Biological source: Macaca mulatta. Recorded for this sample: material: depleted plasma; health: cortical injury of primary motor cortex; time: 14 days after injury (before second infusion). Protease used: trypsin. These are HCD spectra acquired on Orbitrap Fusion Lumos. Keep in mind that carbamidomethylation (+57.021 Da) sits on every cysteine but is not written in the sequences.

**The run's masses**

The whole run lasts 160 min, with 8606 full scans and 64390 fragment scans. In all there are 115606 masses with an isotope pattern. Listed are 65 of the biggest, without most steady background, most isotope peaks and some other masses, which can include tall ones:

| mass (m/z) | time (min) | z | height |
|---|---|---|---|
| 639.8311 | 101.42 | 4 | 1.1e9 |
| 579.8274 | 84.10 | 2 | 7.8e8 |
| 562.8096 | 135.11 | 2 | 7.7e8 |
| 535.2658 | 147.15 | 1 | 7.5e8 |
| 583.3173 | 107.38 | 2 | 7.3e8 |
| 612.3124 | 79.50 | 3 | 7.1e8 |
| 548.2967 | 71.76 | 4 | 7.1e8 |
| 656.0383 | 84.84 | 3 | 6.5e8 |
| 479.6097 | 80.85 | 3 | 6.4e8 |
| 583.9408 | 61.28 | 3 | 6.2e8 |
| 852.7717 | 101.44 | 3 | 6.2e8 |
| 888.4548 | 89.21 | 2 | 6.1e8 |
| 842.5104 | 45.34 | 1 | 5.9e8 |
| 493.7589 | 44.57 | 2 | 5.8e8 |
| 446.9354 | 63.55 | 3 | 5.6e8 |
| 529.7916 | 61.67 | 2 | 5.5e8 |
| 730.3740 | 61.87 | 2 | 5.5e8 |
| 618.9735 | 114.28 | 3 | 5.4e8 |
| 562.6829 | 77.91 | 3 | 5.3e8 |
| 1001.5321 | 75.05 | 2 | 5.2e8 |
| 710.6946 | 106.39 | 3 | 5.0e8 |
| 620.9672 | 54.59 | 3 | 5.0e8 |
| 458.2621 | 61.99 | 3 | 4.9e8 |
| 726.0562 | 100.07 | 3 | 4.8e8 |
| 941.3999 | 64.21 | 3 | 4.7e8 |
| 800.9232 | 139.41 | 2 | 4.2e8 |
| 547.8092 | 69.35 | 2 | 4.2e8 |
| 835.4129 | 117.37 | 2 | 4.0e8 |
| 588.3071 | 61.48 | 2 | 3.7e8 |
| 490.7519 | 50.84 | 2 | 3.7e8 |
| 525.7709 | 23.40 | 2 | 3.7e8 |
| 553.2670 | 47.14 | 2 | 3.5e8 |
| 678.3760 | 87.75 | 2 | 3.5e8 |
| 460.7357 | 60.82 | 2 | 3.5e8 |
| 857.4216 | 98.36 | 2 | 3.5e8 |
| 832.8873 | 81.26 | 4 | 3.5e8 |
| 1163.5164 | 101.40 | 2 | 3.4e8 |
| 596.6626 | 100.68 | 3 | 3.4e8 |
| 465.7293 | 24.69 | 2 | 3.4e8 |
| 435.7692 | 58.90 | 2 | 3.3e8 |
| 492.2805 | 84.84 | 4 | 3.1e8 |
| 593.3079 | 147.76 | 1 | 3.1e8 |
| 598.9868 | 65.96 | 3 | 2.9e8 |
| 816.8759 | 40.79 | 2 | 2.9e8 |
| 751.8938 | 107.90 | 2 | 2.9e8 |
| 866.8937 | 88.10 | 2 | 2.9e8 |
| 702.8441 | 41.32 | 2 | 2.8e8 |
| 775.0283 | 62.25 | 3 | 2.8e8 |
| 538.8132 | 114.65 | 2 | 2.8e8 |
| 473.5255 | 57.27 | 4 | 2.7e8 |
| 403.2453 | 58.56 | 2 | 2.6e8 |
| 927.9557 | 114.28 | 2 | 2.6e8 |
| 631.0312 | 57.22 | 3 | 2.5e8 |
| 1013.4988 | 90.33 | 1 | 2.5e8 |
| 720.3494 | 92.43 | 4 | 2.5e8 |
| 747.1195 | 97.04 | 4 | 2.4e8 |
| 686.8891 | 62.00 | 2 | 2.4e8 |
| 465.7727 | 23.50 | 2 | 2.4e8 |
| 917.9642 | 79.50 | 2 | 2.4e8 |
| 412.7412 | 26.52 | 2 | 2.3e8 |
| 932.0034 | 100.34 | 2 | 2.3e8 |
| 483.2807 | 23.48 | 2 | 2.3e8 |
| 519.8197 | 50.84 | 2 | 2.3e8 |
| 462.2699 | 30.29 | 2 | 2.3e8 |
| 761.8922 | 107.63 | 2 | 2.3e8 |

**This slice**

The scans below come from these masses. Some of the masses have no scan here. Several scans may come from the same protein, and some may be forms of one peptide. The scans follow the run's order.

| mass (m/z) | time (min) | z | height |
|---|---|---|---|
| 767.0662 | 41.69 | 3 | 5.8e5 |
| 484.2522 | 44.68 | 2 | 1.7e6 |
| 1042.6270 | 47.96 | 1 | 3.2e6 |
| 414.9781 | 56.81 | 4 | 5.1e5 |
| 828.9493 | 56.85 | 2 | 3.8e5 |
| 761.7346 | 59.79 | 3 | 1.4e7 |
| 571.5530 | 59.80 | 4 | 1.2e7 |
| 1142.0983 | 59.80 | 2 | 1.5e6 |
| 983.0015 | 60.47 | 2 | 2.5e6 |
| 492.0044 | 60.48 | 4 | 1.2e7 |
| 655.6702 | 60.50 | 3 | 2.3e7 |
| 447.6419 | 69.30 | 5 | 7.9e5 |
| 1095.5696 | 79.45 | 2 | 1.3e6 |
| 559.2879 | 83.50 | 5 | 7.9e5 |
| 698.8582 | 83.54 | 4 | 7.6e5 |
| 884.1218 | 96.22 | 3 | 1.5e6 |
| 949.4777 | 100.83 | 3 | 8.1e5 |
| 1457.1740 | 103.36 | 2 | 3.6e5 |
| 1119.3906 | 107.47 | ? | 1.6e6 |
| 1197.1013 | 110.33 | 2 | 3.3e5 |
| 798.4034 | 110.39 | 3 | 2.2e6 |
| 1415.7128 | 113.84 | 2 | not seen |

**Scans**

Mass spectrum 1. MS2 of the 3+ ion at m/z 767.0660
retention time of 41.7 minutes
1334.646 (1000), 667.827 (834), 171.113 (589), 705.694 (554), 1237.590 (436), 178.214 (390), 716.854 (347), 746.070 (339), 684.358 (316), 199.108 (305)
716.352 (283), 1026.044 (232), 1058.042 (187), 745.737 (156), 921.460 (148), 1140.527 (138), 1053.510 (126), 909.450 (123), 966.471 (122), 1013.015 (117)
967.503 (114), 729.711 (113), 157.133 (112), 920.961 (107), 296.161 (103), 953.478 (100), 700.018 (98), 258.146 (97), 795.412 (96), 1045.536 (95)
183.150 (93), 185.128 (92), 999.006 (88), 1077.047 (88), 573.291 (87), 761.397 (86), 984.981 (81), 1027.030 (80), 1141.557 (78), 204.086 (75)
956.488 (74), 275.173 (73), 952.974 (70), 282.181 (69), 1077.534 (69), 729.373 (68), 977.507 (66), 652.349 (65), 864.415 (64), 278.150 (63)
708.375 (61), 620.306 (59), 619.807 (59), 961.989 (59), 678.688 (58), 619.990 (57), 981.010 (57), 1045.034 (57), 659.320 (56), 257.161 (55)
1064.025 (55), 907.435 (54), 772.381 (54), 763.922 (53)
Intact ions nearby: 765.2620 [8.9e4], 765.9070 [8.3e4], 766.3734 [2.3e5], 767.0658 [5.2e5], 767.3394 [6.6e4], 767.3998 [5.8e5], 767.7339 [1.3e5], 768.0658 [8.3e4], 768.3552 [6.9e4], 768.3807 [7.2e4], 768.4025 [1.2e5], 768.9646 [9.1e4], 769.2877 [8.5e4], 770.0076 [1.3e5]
Annotation: 157.133 -> a(2), 185.128 -> b(2), 257.161 -> y(2)-H2O, 258.146 -> y(2)-NH3, 275.173 -> y(2), 282.181 -> b(3), 705.694 -> y(19)³⁺, 729.373 -> y(20)³⁺, 729.711 -> y(20)³⁺ isotope, 745.737 -> precursor-CH4SO³⁺, 746.070 -> precursor-CH4SO³⁺ isotope, 761.397 -> precursor-NH3³⁺, 772.381 -> y(7)-NH3, 795.412 -> y(14)²⁺, 952.974 -> y(17)²⁺, 953.478 -> y(17)²⁺ isotope, 956.488 -> b(18)²⁺, 1013.015 -> b(19)²⁺, 1026.044 -> y(19)-CH4SO²⁺, 1053.510 -> b(10)-NH3, 1058.042 -> y(19)²⁺, 1077.047 -> b(20)²⁺
Proposed peptide: LAPLAEDM[Oxidation]RGNLRGNTEGLQK (probable)
From: Apolipoprotein A-IV (APOA4, F7FQN6)

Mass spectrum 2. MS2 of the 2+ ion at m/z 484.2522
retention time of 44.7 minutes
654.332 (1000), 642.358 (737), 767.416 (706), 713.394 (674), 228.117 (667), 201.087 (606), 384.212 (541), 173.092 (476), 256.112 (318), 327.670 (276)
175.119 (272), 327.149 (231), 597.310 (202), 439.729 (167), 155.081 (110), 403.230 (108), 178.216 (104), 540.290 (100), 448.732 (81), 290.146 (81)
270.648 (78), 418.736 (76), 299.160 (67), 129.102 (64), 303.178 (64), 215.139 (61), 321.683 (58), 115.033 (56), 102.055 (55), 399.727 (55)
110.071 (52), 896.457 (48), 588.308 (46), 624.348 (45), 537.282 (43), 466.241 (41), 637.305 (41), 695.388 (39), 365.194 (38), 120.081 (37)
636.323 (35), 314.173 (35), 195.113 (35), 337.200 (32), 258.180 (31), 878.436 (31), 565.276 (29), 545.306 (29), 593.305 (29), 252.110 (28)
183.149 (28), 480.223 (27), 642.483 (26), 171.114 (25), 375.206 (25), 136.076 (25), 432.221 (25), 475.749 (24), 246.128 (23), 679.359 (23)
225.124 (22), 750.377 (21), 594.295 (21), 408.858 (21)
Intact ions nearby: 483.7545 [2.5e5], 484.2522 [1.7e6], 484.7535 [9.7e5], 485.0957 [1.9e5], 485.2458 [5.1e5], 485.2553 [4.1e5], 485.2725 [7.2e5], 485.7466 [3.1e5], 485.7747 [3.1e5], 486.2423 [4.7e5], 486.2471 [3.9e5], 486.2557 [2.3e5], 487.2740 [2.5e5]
Annotation: 102.055 -> immonium E, 110.071 -> immonium H, 171.114 -> internal LG, 173.092 -> a(2), 175.119 -> y(1), 201.087 -> b(2), 252.110 -> internal GGH, 270.648 -> y(4)²⁺, 290.146 -> y(2), 299.160 -> y(5)²⁺, 314.173 -> b(3), 327.670 -> y(6)²⁺, 365.194 -> internal LGGH, 375.206 -> y(7)-H2O²⁺, 384.212 -> y(7)²⁺, 403.230 -> y(3), 439.729 -> y(8)-H2O²⁺, 448.732 -> y(8)²⁺, 537.282 -> a(6), 540.290 -> y(4), 565.276 -> b(6), 597.310 -> y(5), 636.323 -> y(6)-H2O, 637.305 -> y(6)-NH3, 654.332 -> y(6), 767.416 -> y(7), 896.457 -> y(8)
Proposed peptide: AELGGHLDR (confident)
From: Apolipoprotein A-IV (APOA4, F7FQN6)

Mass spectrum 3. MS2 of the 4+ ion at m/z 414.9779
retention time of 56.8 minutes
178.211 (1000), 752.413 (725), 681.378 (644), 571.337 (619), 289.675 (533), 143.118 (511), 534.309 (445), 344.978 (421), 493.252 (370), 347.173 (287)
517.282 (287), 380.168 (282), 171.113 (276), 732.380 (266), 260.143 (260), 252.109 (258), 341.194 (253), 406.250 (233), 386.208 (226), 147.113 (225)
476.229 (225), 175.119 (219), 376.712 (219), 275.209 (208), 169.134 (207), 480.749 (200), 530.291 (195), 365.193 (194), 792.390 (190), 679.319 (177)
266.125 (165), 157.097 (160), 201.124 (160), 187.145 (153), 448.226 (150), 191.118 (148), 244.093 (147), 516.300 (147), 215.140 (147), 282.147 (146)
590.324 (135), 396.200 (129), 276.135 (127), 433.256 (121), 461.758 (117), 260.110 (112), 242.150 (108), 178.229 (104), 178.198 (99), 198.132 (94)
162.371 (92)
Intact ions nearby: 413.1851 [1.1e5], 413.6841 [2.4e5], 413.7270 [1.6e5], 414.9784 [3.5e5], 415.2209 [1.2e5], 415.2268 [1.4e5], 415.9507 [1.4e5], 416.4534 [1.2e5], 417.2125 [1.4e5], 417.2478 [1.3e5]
Annotation: 147.113 -> y(1), 242.150 -> internal GLA, 275.209 -> y(2), 341.194 -> y(5)²⁺, 347.173 -> internal AFQ, 365.193 -> b(3), 376.712 -> y(6)²⁺, 380.168 -> internal NHQ, 406.250 -> y(3), 433.256 -> y(7)²⁺, 461.758 -> y(8)²⁺, 476.229 -> b(4)-NH3, 493.252 -> b(4), 516.300 -> y(4)-H2O, 517.282 -> y(4)-NH3, 534.309 -> y(4), 681.378 -> y(5), 752.413 -> y(6), 792.390 -> b(7)
Proposed peptide: LNHQLEGLAFQMKK (confident)
From: Apolipoprotein A-IV (APOA4, F7FQN6)

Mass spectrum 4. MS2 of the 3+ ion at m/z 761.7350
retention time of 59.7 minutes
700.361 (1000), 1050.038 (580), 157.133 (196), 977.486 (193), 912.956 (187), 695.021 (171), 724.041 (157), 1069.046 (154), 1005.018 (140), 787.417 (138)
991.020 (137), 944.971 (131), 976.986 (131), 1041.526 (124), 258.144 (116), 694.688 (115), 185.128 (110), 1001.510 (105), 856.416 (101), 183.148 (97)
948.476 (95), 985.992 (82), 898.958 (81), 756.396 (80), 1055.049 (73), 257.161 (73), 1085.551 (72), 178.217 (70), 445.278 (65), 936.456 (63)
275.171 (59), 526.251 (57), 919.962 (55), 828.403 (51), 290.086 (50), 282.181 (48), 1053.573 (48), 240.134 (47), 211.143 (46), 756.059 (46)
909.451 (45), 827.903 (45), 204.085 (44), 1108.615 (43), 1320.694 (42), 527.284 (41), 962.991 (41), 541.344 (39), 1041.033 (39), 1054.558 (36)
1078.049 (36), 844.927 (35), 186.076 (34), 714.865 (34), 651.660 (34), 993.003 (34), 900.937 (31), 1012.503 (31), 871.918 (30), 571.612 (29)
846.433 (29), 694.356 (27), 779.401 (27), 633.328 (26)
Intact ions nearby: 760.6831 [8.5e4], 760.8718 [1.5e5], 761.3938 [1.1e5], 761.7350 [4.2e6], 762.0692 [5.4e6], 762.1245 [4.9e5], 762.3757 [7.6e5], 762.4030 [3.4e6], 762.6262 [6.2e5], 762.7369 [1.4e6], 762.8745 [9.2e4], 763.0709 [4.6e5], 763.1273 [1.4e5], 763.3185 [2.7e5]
Compared with scan 1, the neutral mass is about 15.99 Da lighter. The peaks in common include scan 1's b(2), b(3) and y(2). Moved by the same mass, divided by the ion's charge: that scan's b(18)²⁺ to 948.476, b(19)²⁺ to 1005.018, b(20)²⁺ to 1069.046, y(14)²⁺ to 787.417, y(17)²⁺ to 944.971.
Annotation: 157.133 -> a(2), 183.148 -> internal PL-CO, 185.128 -> b(2), 211.143 -> internal PL, 257.161 -> y(2)-H2O, 258.144 -> y(2)-NH3, 275.171 -> y(2), 282.181 -> b(3), 445.278 -> y(4), 526.251 -> internal PLAED, 700.361 -> y(19)³⁺, 724.041 -> y(20)³⁺, 756.059 -> precursor-NH3³⁺, 756.396 -> precursor-NH3³⁺ isotope, 787.417 -> y(14)²⁺, 844.927 -> y(15)²⁺, 846.433 -> y(8), 900.937 -> y(16)-NH3²⁺, 909.451 -> y(16)²⁺, 919.962 -> b(17)²⁺, 936.456 -> y(17)-NH3²⁺, 944.971 -> y(17)²⁺, 948.476 -> b(18)²⁺, 993.003 -> y(18)-NH3²⁺, 1001.510 -> y(18)²⁺, 1005.018 -> b(19)²⁺, 1041.033 -> y(19)-H2O²⁺, 1041.526 -> y(19)-NH3²⁺, 1050.038 -> y(19)²⁺, 1069.046 -> b(20)²⁺, 1085.551 -> y(20)²⁺
Proposed peptide: LAPLAEDMRGNLRGNTEGLQK (confident)
From: Apolipoprotein A-IV (APOA4, F7FQN6)

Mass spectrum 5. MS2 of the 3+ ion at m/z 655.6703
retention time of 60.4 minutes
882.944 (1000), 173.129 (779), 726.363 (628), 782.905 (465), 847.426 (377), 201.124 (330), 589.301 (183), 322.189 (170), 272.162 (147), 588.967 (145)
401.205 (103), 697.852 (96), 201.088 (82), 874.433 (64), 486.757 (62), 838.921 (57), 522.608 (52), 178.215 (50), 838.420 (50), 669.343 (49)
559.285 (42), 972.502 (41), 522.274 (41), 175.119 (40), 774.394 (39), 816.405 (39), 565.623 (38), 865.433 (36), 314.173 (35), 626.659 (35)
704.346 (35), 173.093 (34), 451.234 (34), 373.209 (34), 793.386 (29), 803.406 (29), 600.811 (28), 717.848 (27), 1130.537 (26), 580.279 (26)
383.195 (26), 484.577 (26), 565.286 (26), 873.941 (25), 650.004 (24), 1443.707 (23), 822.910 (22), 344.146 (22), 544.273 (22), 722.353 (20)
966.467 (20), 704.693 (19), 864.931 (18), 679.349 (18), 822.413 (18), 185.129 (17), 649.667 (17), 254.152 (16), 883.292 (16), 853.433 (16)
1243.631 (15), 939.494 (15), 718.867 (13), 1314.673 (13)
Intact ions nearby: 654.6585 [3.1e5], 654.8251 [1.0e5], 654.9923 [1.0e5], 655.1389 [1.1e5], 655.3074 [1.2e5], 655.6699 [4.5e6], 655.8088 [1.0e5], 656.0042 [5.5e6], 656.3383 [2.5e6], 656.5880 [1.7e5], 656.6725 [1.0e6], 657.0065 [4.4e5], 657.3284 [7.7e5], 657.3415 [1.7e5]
Annotation: 173.093 -> internal AE-CO, 173.129 -> a(2), 175.119 -> y(1), 185.129 -> internal LA, 201.088 -> internal AE, 201.124 -> b(2), 254.152 -> b(3)-H2O, 272.162 -> b(3), 314.173 -> internal LAE, 322.189 -> y(2), 373.209 -> a(4), 383.195 -> b(8)²⁺, 401.205 -> b(4), 451.234 -> y(3), 486.757 -> y(7)²⁺, 544.273 -> y(8)²⁺, 565.286 -> y(14)³⁺, 565.623 -> y(14)³⁺ isotope, 580.279 -> y(4), 588.967 -> y(15)³⁺, 589.301 -> y(15)³⁺ isotope, 600.811 -> y(9)²⁺, 626.659 -> y(16)³⁺, 649.667 -> precursor-H2O³⁺, 650.004 -> precursor-NH3³⁺, 669.343 -> y(10)²⁺, 679.349 -> y(5), 697.852 -> y(11)²⁺, 717.848 -> y(12)-NH3²⁺, 726.363 -> y(12)²⁺, 774.394 -> y(13)-NH3²⁺, 782.905 -> y(13)²⁺, 816.405 -> y(6), 822.413 -> b(15)²⁺, 822.910 -> b(15)²⁺ isotope, 838.420 -> y(14)-H2O²⁺, 838.921 -> y(14)-NH3²⁺, 847.426 -> y(14)²⁺, 873.941 -> y(15)-H2O²⁺, 874.433 -> y(15)-NH3²⁺, 882.944 -> y(15)²⁺, 939.494 -> y(16)²⁺, 972.502 -> y(7)
Proposed peptide: SLAELGGHLDRHVEEFR (confident)
From: Apolipoprotein A-IV (APOA4, F7FQN6)

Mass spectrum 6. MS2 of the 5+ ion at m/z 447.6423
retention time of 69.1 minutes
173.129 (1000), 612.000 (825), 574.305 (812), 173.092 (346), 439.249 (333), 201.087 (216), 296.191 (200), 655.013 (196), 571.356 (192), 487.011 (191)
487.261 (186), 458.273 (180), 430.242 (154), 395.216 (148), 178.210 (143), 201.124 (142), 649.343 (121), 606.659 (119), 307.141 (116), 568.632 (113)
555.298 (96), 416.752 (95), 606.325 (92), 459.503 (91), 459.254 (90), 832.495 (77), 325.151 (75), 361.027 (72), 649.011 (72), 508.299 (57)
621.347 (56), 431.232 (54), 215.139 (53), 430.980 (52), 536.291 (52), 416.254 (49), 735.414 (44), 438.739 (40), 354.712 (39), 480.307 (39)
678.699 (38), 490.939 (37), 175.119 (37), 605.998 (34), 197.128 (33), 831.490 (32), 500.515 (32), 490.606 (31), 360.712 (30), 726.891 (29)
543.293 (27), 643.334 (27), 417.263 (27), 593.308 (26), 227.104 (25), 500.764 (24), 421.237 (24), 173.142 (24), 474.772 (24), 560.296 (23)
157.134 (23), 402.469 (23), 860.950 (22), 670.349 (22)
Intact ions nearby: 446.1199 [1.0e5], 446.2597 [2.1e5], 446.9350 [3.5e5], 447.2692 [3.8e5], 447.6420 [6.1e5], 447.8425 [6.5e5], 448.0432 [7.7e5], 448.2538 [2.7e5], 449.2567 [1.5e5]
Relative to scan 5, this peptide measures about 269.19 Da heavier. The peaks in common include that scan's b(2) and y(1). Moved by the same mass, divided by the ion's charge: scan 5's y(7)²⁺ to 621.347 (y(9)²⁺ here), y(12)²⁺ to 860.950 (y(14)²⁺ here), y(14)³⁺ to 655.013 (y(16)³⁺ here), y(15)³⁺ to 678.699 (y(17)³⁺ here).
Annotation: 173.092 -> internal AE-CO, 173.129 -> a(2), 175.119 -> y(1), 201.087 -> internal AE, 201.124 -> b(2), 296.191 -> y(4)²⁺, 360.712 -> y(5)²⁺, 417.263 -> internal FRL, 474.772 -> y(7)²⁺, 490.606 -> y(11)³⁺, 490.939 -> y(11)³⁺ isotope, 536.291 -> y(12)³⁺, 543.293 -> y(8)²⁺, 555.298 -> y(13)³⁺, 574.305 -> y(14)³⁺, 612.000 -> y(15)³⁺, 621.347 -> y(9)²⁺, 655.013 -> y(16)³⁺, 670.349 -> y(10)-NH3²⁺, 678.699 -> y(17)³⁺, 726.891 -> y(11)-NH3²⁺, 860.950 -> y(14)²⁺
Proposed peptide: SLAELGGHLDRHVEEFRLR (confident)
From: Apolipoprotein A-IV (APOA4, F7FQN6)

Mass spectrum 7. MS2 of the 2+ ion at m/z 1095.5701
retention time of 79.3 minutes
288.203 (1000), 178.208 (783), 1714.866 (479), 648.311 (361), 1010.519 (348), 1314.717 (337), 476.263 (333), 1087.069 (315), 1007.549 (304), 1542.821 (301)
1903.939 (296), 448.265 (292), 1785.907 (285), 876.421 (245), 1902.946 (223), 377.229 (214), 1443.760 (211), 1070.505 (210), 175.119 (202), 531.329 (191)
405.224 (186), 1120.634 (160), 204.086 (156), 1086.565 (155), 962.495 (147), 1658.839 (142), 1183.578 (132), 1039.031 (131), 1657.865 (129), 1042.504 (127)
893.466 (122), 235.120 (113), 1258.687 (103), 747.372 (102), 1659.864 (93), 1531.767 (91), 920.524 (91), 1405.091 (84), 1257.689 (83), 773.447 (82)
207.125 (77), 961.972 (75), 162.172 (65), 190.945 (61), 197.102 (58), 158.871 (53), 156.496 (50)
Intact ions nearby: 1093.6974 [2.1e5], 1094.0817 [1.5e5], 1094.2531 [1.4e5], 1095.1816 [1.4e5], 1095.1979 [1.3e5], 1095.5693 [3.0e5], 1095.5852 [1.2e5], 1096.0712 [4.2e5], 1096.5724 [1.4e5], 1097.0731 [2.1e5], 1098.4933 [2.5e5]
Annotation: 175.119 -> y(1), 207.125 -> internal PH-CO, 235.120 -> internal PH, 288.203 -> y(2), 377.229 -> a(4), 405.224 -> b(4), 448.265 -> a(5), 476.263 -> b(5), 531.329 -> y(4), 648.311 -> b(7), 747.372 -> b(8), 773.447 -> y(6), 876.421 -> b(9), 893.466 -> y(16)²⁺, 920.524 -> y(7), 961.972 -> y(17)²⁺, 1007.549 -> y(8), 1010.519 -> y(18)²⁺, 1039.031 -> y(19)²⁺, 1042.504 -> a(11), 1070.505 -> b(11), 1086.565 -> precursor-H2O²⁺, 1087.069 -> precursor-NH3²⁺, 1120.634 -> y(9), 1183.578 -> b(12), 1257.689 -> y(10), 1258.687 -> y(10) isotope, 1314.717 -> y(11), 1443.760 -> y(12), 1542.821 -> y(13), 1657.865 -> y(14), 1714.866 -> y(15), 1785.907 -> y(16), 1902.946 -> b(18), 1903.939 -> b(18) isotope
Proposed peptide: LGPHAGDVEGHLSFLEKDLR (confident)
From: Apolipoprotein A-IV (APOA4, F7FQN6)

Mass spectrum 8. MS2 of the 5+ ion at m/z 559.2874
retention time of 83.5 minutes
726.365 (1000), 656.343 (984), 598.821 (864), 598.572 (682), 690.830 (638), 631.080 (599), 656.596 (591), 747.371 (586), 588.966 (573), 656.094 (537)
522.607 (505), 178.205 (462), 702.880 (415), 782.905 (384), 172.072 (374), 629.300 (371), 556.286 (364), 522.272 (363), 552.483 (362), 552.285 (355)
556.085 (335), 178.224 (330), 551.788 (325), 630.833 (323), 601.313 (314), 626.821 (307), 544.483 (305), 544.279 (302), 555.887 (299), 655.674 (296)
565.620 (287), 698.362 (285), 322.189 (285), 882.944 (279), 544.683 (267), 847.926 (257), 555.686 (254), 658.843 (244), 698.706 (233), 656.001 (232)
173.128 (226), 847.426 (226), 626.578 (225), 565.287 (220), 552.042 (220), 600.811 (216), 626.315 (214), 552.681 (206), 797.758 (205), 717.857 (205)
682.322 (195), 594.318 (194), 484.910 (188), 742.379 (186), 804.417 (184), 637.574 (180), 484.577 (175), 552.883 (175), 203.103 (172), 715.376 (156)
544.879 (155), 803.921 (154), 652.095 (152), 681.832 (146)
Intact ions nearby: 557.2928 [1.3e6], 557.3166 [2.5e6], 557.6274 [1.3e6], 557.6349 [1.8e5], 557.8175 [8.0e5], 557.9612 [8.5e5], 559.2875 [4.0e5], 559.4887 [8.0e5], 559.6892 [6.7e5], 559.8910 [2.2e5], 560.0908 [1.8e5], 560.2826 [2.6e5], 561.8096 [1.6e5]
Against scan 5, this peptide measures about 827.41 Da heavier. The peaks in common include that scan's y(2), y(9)²⁺, y(12)²⁺, y(13)²⁺, y(14)²⁺, y(14)³⁺, y(15)²⁺ and y(15)³⁺.
Annotation: 172.072 -> b(2), 322.189 -> y(2), 484.577 -> y(12)³⁺, 484.910 -> y(12)³⁺ isotope, 522.272 -> y(13)³⁺, 522.607 -> y(13)³⁺ isotope, 555.686 -> precursor-H2O⁵⁺, 555.887 -> precursor-NH3⁵⁺, 556.085 -> precursor-NH3⁵⁺ isotope, 556.286 -> precursor-NH3⁵⁺ 2nd isotope, 565.287 -> y(14)³⁺, 565.620 -> y(14)³⁺ isotope, 588.966 -> y(15)³⁺, 600.811 -> y(9)²⁺, 601.313 -> y(9)²⁺ isotope, 655.674 -> y(17)³⁺, 682.322 -> b(7)-H2O, 726.365 -> y(12)²⁺, 782.905 -> y(13)²⁺, 797.758 -> y(21)³⁺, 847.426 -> y(14)²⁺, 847.926 -> y(14)²⁺ isotope, 882.944 -> y(15)²⁺
Proposed peptide: GNTEGLQKSLAELGGHLDRHVEEFR (probable)
From: Apolipoprotein A-IV (APOA4, F7FQN6)

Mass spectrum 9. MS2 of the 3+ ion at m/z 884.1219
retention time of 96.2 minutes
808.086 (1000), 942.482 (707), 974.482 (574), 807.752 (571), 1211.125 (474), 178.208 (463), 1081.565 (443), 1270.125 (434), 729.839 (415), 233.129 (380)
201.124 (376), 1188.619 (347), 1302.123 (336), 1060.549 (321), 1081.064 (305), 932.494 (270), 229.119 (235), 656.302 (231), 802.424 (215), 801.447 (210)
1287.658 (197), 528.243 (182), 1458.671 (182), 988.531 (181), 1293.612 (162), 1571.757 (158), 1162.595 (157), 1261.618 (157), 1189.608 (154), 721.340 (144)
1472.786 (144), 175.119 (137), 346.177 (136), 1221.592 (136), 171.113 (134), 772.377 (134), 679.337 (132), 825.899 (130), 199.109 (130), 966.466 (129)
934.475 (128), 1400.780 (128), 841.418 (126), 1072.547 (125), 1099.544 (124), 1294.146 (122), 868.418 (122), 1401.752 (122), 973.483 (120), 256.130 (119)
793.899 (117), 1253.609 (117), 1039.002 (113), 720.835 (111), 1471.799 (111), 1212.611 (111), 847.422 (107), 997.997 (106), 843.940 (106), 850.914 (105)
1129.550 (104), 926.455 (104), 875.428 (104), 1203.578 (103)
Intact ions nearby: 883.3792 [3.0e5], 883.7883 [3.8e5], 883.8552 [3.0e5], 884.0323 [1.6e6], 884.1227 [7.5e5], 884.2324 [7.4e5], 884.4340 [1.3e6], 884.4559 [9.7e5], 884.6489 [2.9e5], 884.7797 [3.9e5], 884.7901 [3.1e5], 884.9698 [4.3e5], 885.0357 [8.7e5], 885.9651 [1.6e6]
Annotation: 201.124 -> a(2), 229.119 -> b(2), 528.243 -> b(5)-H2O, 801.447 -> y(6), 807.752 -> y(20)³⁺, 808.086 -> y(20)³⁺ isotope, 850.914 -> b(15)-NH3²⁺, 932.494 -> y(7), 1060.549 -> y(8), 1072.547 -> y(18)-NH3²⁺, 1081.064 -> y(18)²⁺, 1081.565 -> y(18)²⁺ isotope, 1162.595 -> y(19)²⁺, 1188.619 -> y(9), 1211.125 -> y(20)²⁺, 1287.658 -> y(10), 1400.780 -> y(11), 1471.799 -> y(12), 1571.757 -> b(14)-H2O
Proposed peptide: VEPYGENFNKALVQQMEQLRQK at M+1 (probable)
From: Apolipoprotein A-IV (APOA4, F7FQN6)

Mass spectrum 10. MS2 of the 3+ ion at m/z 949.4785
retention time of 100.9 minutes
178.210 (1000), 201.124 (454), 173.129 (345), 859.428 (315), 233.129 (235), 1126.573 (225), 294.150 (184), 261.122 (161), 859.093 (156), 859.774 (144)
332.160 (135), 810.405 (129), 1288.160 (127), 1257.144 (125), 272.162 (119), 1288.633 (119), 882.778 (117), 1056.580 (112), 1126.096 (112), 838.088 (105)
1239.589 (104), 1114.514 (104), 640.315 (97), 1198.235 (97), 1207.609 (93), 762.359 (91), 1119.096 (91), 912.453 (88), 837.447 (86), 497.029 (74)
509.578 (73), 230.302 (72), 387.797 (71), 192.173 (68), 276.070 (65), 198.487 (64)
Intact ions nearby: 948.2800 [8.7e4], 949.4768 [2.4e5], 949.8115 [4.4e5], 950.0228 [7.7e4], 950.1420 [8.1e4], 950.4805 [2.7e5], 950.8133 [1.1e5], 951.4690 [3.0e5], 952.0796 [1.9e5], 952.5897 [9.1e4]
Annotation: 173.129 -> a(2), 201.124 -> b(2), 272.162 -> b(3), 294.150 -> y(2), 332.160 -> internal APY, 640.315 -> y(5), 810.405 -> y(7), 859.093 -> y(22)³⁺, 859.428 -> y(22)³⁺ isotope, 882.778 -> y(23)³⁺, 1207.609 -> y(21)-CH4SO²⁺, 1239.589 -> y(21)²⁺, 1288.160 -> y(22)²⁺
Proposed peptide: SLAPYAQDAQEKLNHQLEGLAFQM[Oxidation]K (probable)
From: Apolipoprotein A-IV (APOA4, F7FQN6)

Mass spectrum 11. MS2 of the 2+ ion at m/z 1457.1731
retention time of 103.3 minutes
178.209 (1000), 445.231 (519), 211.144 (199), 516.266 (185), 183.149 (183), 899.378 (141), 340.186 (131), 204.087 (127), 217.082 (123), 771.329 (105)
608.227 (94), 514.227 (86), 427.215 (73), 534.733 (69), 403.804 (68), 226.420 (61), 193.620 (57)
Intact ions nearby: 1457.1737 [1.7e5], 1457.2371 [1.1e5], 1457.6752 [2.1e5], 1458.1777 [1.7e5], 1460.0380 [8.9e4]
Annotation: 217.082 -> y(2)-H2O, 340.186 -> internal PLE, 445.231 -> y(4), 514.227 -> b(4), 516.266 -> y(5), 771.329 -> b(6)
Proposed peptide: EQQQQEQQQEQQQEQVQMLAPLES at M+1 (possible)
From: Apolipoprotein A-IV (APOA4, F7FQN6), if the peptide is right

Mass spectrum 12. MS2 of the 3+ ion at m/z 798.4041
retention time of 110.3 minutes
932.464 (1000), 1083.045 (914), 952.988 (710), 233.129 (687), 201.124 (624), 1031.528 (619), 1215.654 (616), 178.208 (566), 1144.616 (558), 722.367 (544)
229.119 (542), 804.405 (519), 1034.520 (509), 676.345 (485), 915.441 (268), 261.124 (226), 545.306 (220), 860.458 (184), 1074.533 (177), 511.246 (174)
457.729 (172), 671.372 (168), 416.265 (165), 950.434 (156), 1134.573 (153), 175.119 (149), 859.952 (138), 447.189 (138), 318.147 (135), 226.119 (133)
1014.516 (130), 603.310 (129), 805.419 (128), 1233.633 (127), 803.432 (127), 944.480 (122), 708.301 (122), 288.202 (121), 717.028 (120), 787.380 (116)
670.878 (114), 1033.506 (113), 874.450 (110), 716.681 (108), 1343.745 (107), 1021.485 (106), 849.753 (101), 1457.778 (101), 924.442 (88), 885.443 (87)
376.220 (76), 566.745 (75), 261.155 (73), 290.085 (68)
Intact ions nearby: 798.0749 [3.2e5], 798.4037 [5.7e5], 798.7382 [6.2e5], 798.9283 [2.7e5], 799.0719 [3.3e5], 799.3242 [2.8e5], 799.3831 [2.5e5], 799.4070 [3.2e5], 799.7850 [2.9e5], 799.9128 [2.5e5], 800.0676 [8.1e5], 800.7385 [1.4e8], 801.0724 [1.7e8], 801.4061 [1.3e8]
Annotation: 175.119 -> y(1), 201.124 -> a(2), 229.119 -> b(2), 233.129 -> internal PY-CO, 261.124 -> internal PY, 288.202 -> y(2), 318.147 -> internal PYG, 416.265 -> y(3), 447.189 -> internal EPYG, 457.729 -> y(7)-H2O²⁺, 545.306 -> y(4), 676.345 -> y(5), 708.301 -> internal PYGENF, 722.367 -> b(13)-H2O²⁺, 787.380 -> y(6)-NH3, 804.405 -> y(6), 859.952 -> y(14)²⁺, 860.458 -> y(14)²⁺ isotope, 915.441 -> y(7)-NH3, 932.464 -> y(7), 944.480 -> y(16)-NH3²⁺, 952.988 -> y(16)²⁺, 1014.516 -> y(8)-NH3, 1031.528 -> y(8), 1034.520 -> y(17)²⁺, 1074.533 -> y(18)-NH3²⁺, 1083.045 -> y(18)²⁺, 1144.616 -> y(9), 1215.654 -> y(10), 1343.745 -> y(11), 1457.778 -> y(12)
Proposed peptide: VEPYGENFNKALVQQMEQLR (confident)
From: Apolipoprotein A-IV (APOA4, F7FQN6)

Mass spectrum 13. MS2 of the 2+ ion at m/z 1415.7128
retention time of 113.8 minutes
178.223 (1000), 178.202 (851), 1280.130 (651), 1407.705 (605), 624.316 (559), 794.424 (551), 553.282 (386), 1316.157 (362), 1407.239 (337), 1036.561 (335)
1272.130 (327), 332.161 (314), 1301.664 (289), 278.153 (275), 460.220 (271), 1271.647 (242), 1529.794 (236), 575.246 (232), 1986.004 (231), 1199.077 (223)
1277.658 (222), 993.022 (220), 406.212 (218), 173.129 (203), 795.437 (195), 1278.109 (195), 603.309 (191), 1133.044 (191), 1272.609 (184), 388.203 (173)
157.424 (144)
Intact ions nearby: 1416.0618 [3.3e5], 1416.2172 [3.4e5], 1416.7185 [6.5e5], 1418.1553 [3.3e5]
Against scan 10, this peptide measures about 16.00 Da lighter. Moved by the same mass, divided by the ion's charge: that scan's y(2) to 278.153, y(5) to 624.316, y(22)²⁺ to 1280.130.
Annotation: 173.129 -> a(2), 278.153 -> y(2), 332.161 -> internal APY, 388.203 -> y(3)-H2O, 406.212 -> y(3), 460.220 -> internal PYAQ, 553.282 -> y(4), 575.246 -> internal PYAQD, 603.309 -> b(6), 624.316 -> y(5), 794.424 -> y(7), 993.022 -> y(17)²⁺, 1036.561 -> y(9), 1271.647 -> y(22)-NH3²⁺, 1280.130 -> y(22)²⁺, 1301.664 -> y(11)
Proposed peptide: SLAPYAQDAQEKLNHQLEGLAFQMK (probable)
From: Apolipoprotein A-IV (APOA4, F7FQN6)

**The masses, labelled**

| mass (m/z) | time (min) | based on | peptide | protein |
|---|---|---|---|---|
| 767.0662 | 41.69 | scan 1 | LAPLAEDM[Oxidation]RGNLRGNTEGLQK | APOA4 |
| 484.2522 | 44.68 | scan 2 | AELGGHLDR | APOA4 |
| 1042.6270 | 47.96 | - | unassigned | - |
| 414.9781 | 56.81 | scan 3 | LNHQLEGLAFQMKK | APOA4 |
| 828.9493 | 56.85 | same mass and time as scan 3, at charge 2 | LNHQLEGLAFQMKK | APOA4 |
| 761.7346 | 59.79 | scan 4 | LAPLAEDMRGNLRGNTEGLQK | APOA4 |
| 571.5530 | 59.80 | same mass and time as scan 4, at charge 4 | LAPLAEDMRGNLRGNTEGLQK | APOA4 |
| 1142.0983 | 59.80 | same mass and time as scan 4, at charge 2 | LAPLAEDMRGNLRGNTEGLQK | APOA4 |
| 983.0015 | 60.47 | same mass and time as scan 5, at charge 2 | SLAELGGHLDRHVEEFR | APOA4 |
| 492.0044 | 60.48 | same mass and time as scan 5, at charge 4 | SLAELGGHLDRHVEEFR | APOA4 |
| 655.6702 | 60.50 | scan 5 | SLAELGGHLDRHVEEFR | APOA4 |
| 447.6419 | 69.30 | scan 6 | SLAELGGHLDRHVEEFRLR | APOA4 |
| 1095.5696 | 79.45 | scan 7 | LGPHAGDVEGHLSFLEKDLR | APOA4 |
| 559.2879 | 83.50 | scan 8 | GNTEGLQKSLAELGGHLDRHVEEFR | APOA4 |
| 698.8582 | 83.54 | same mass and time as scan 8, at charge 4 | GNTEGLQKSLAELGGHLDRHVEEFR | APOA4 |
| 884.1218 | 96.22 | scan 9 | VEPYGENFNKALVQQMEQLRQK at M+1 | APOA4 |
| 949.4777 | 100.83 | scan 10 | SLAPYAQDAQEKLNHQLEGLAFQM[Oxidation]K | APOA4 |
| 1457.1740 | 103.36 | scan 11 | EQQQQEQQQEQQQEQVQMLAPLES at M+1 (uncertain) | APOA4, if the peptide is right |
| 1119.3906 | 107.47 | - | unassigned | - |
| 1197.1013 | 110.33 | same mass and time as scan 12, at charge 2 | VEPYGENFNKALVQQMEQLR | APOA4 |
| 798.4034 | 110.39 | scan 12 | VEPYGENFNKALVQQMEQLR | APOA4 |
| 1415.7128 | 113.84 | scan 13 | SLAPYAQDAQEKLNHQLEGLAFQMK | APOA4 |

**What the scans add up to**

- Scans 1, 2, 3, 4, 5, 6, 7, 8, 9, 10, 12 and 13: 10 peptides of Apolipoprotein A-IV (APOA4, F7FQN6). These scans cover residues 222-247 and 267-348 of its 441 residues. Scan 11 may belong here too.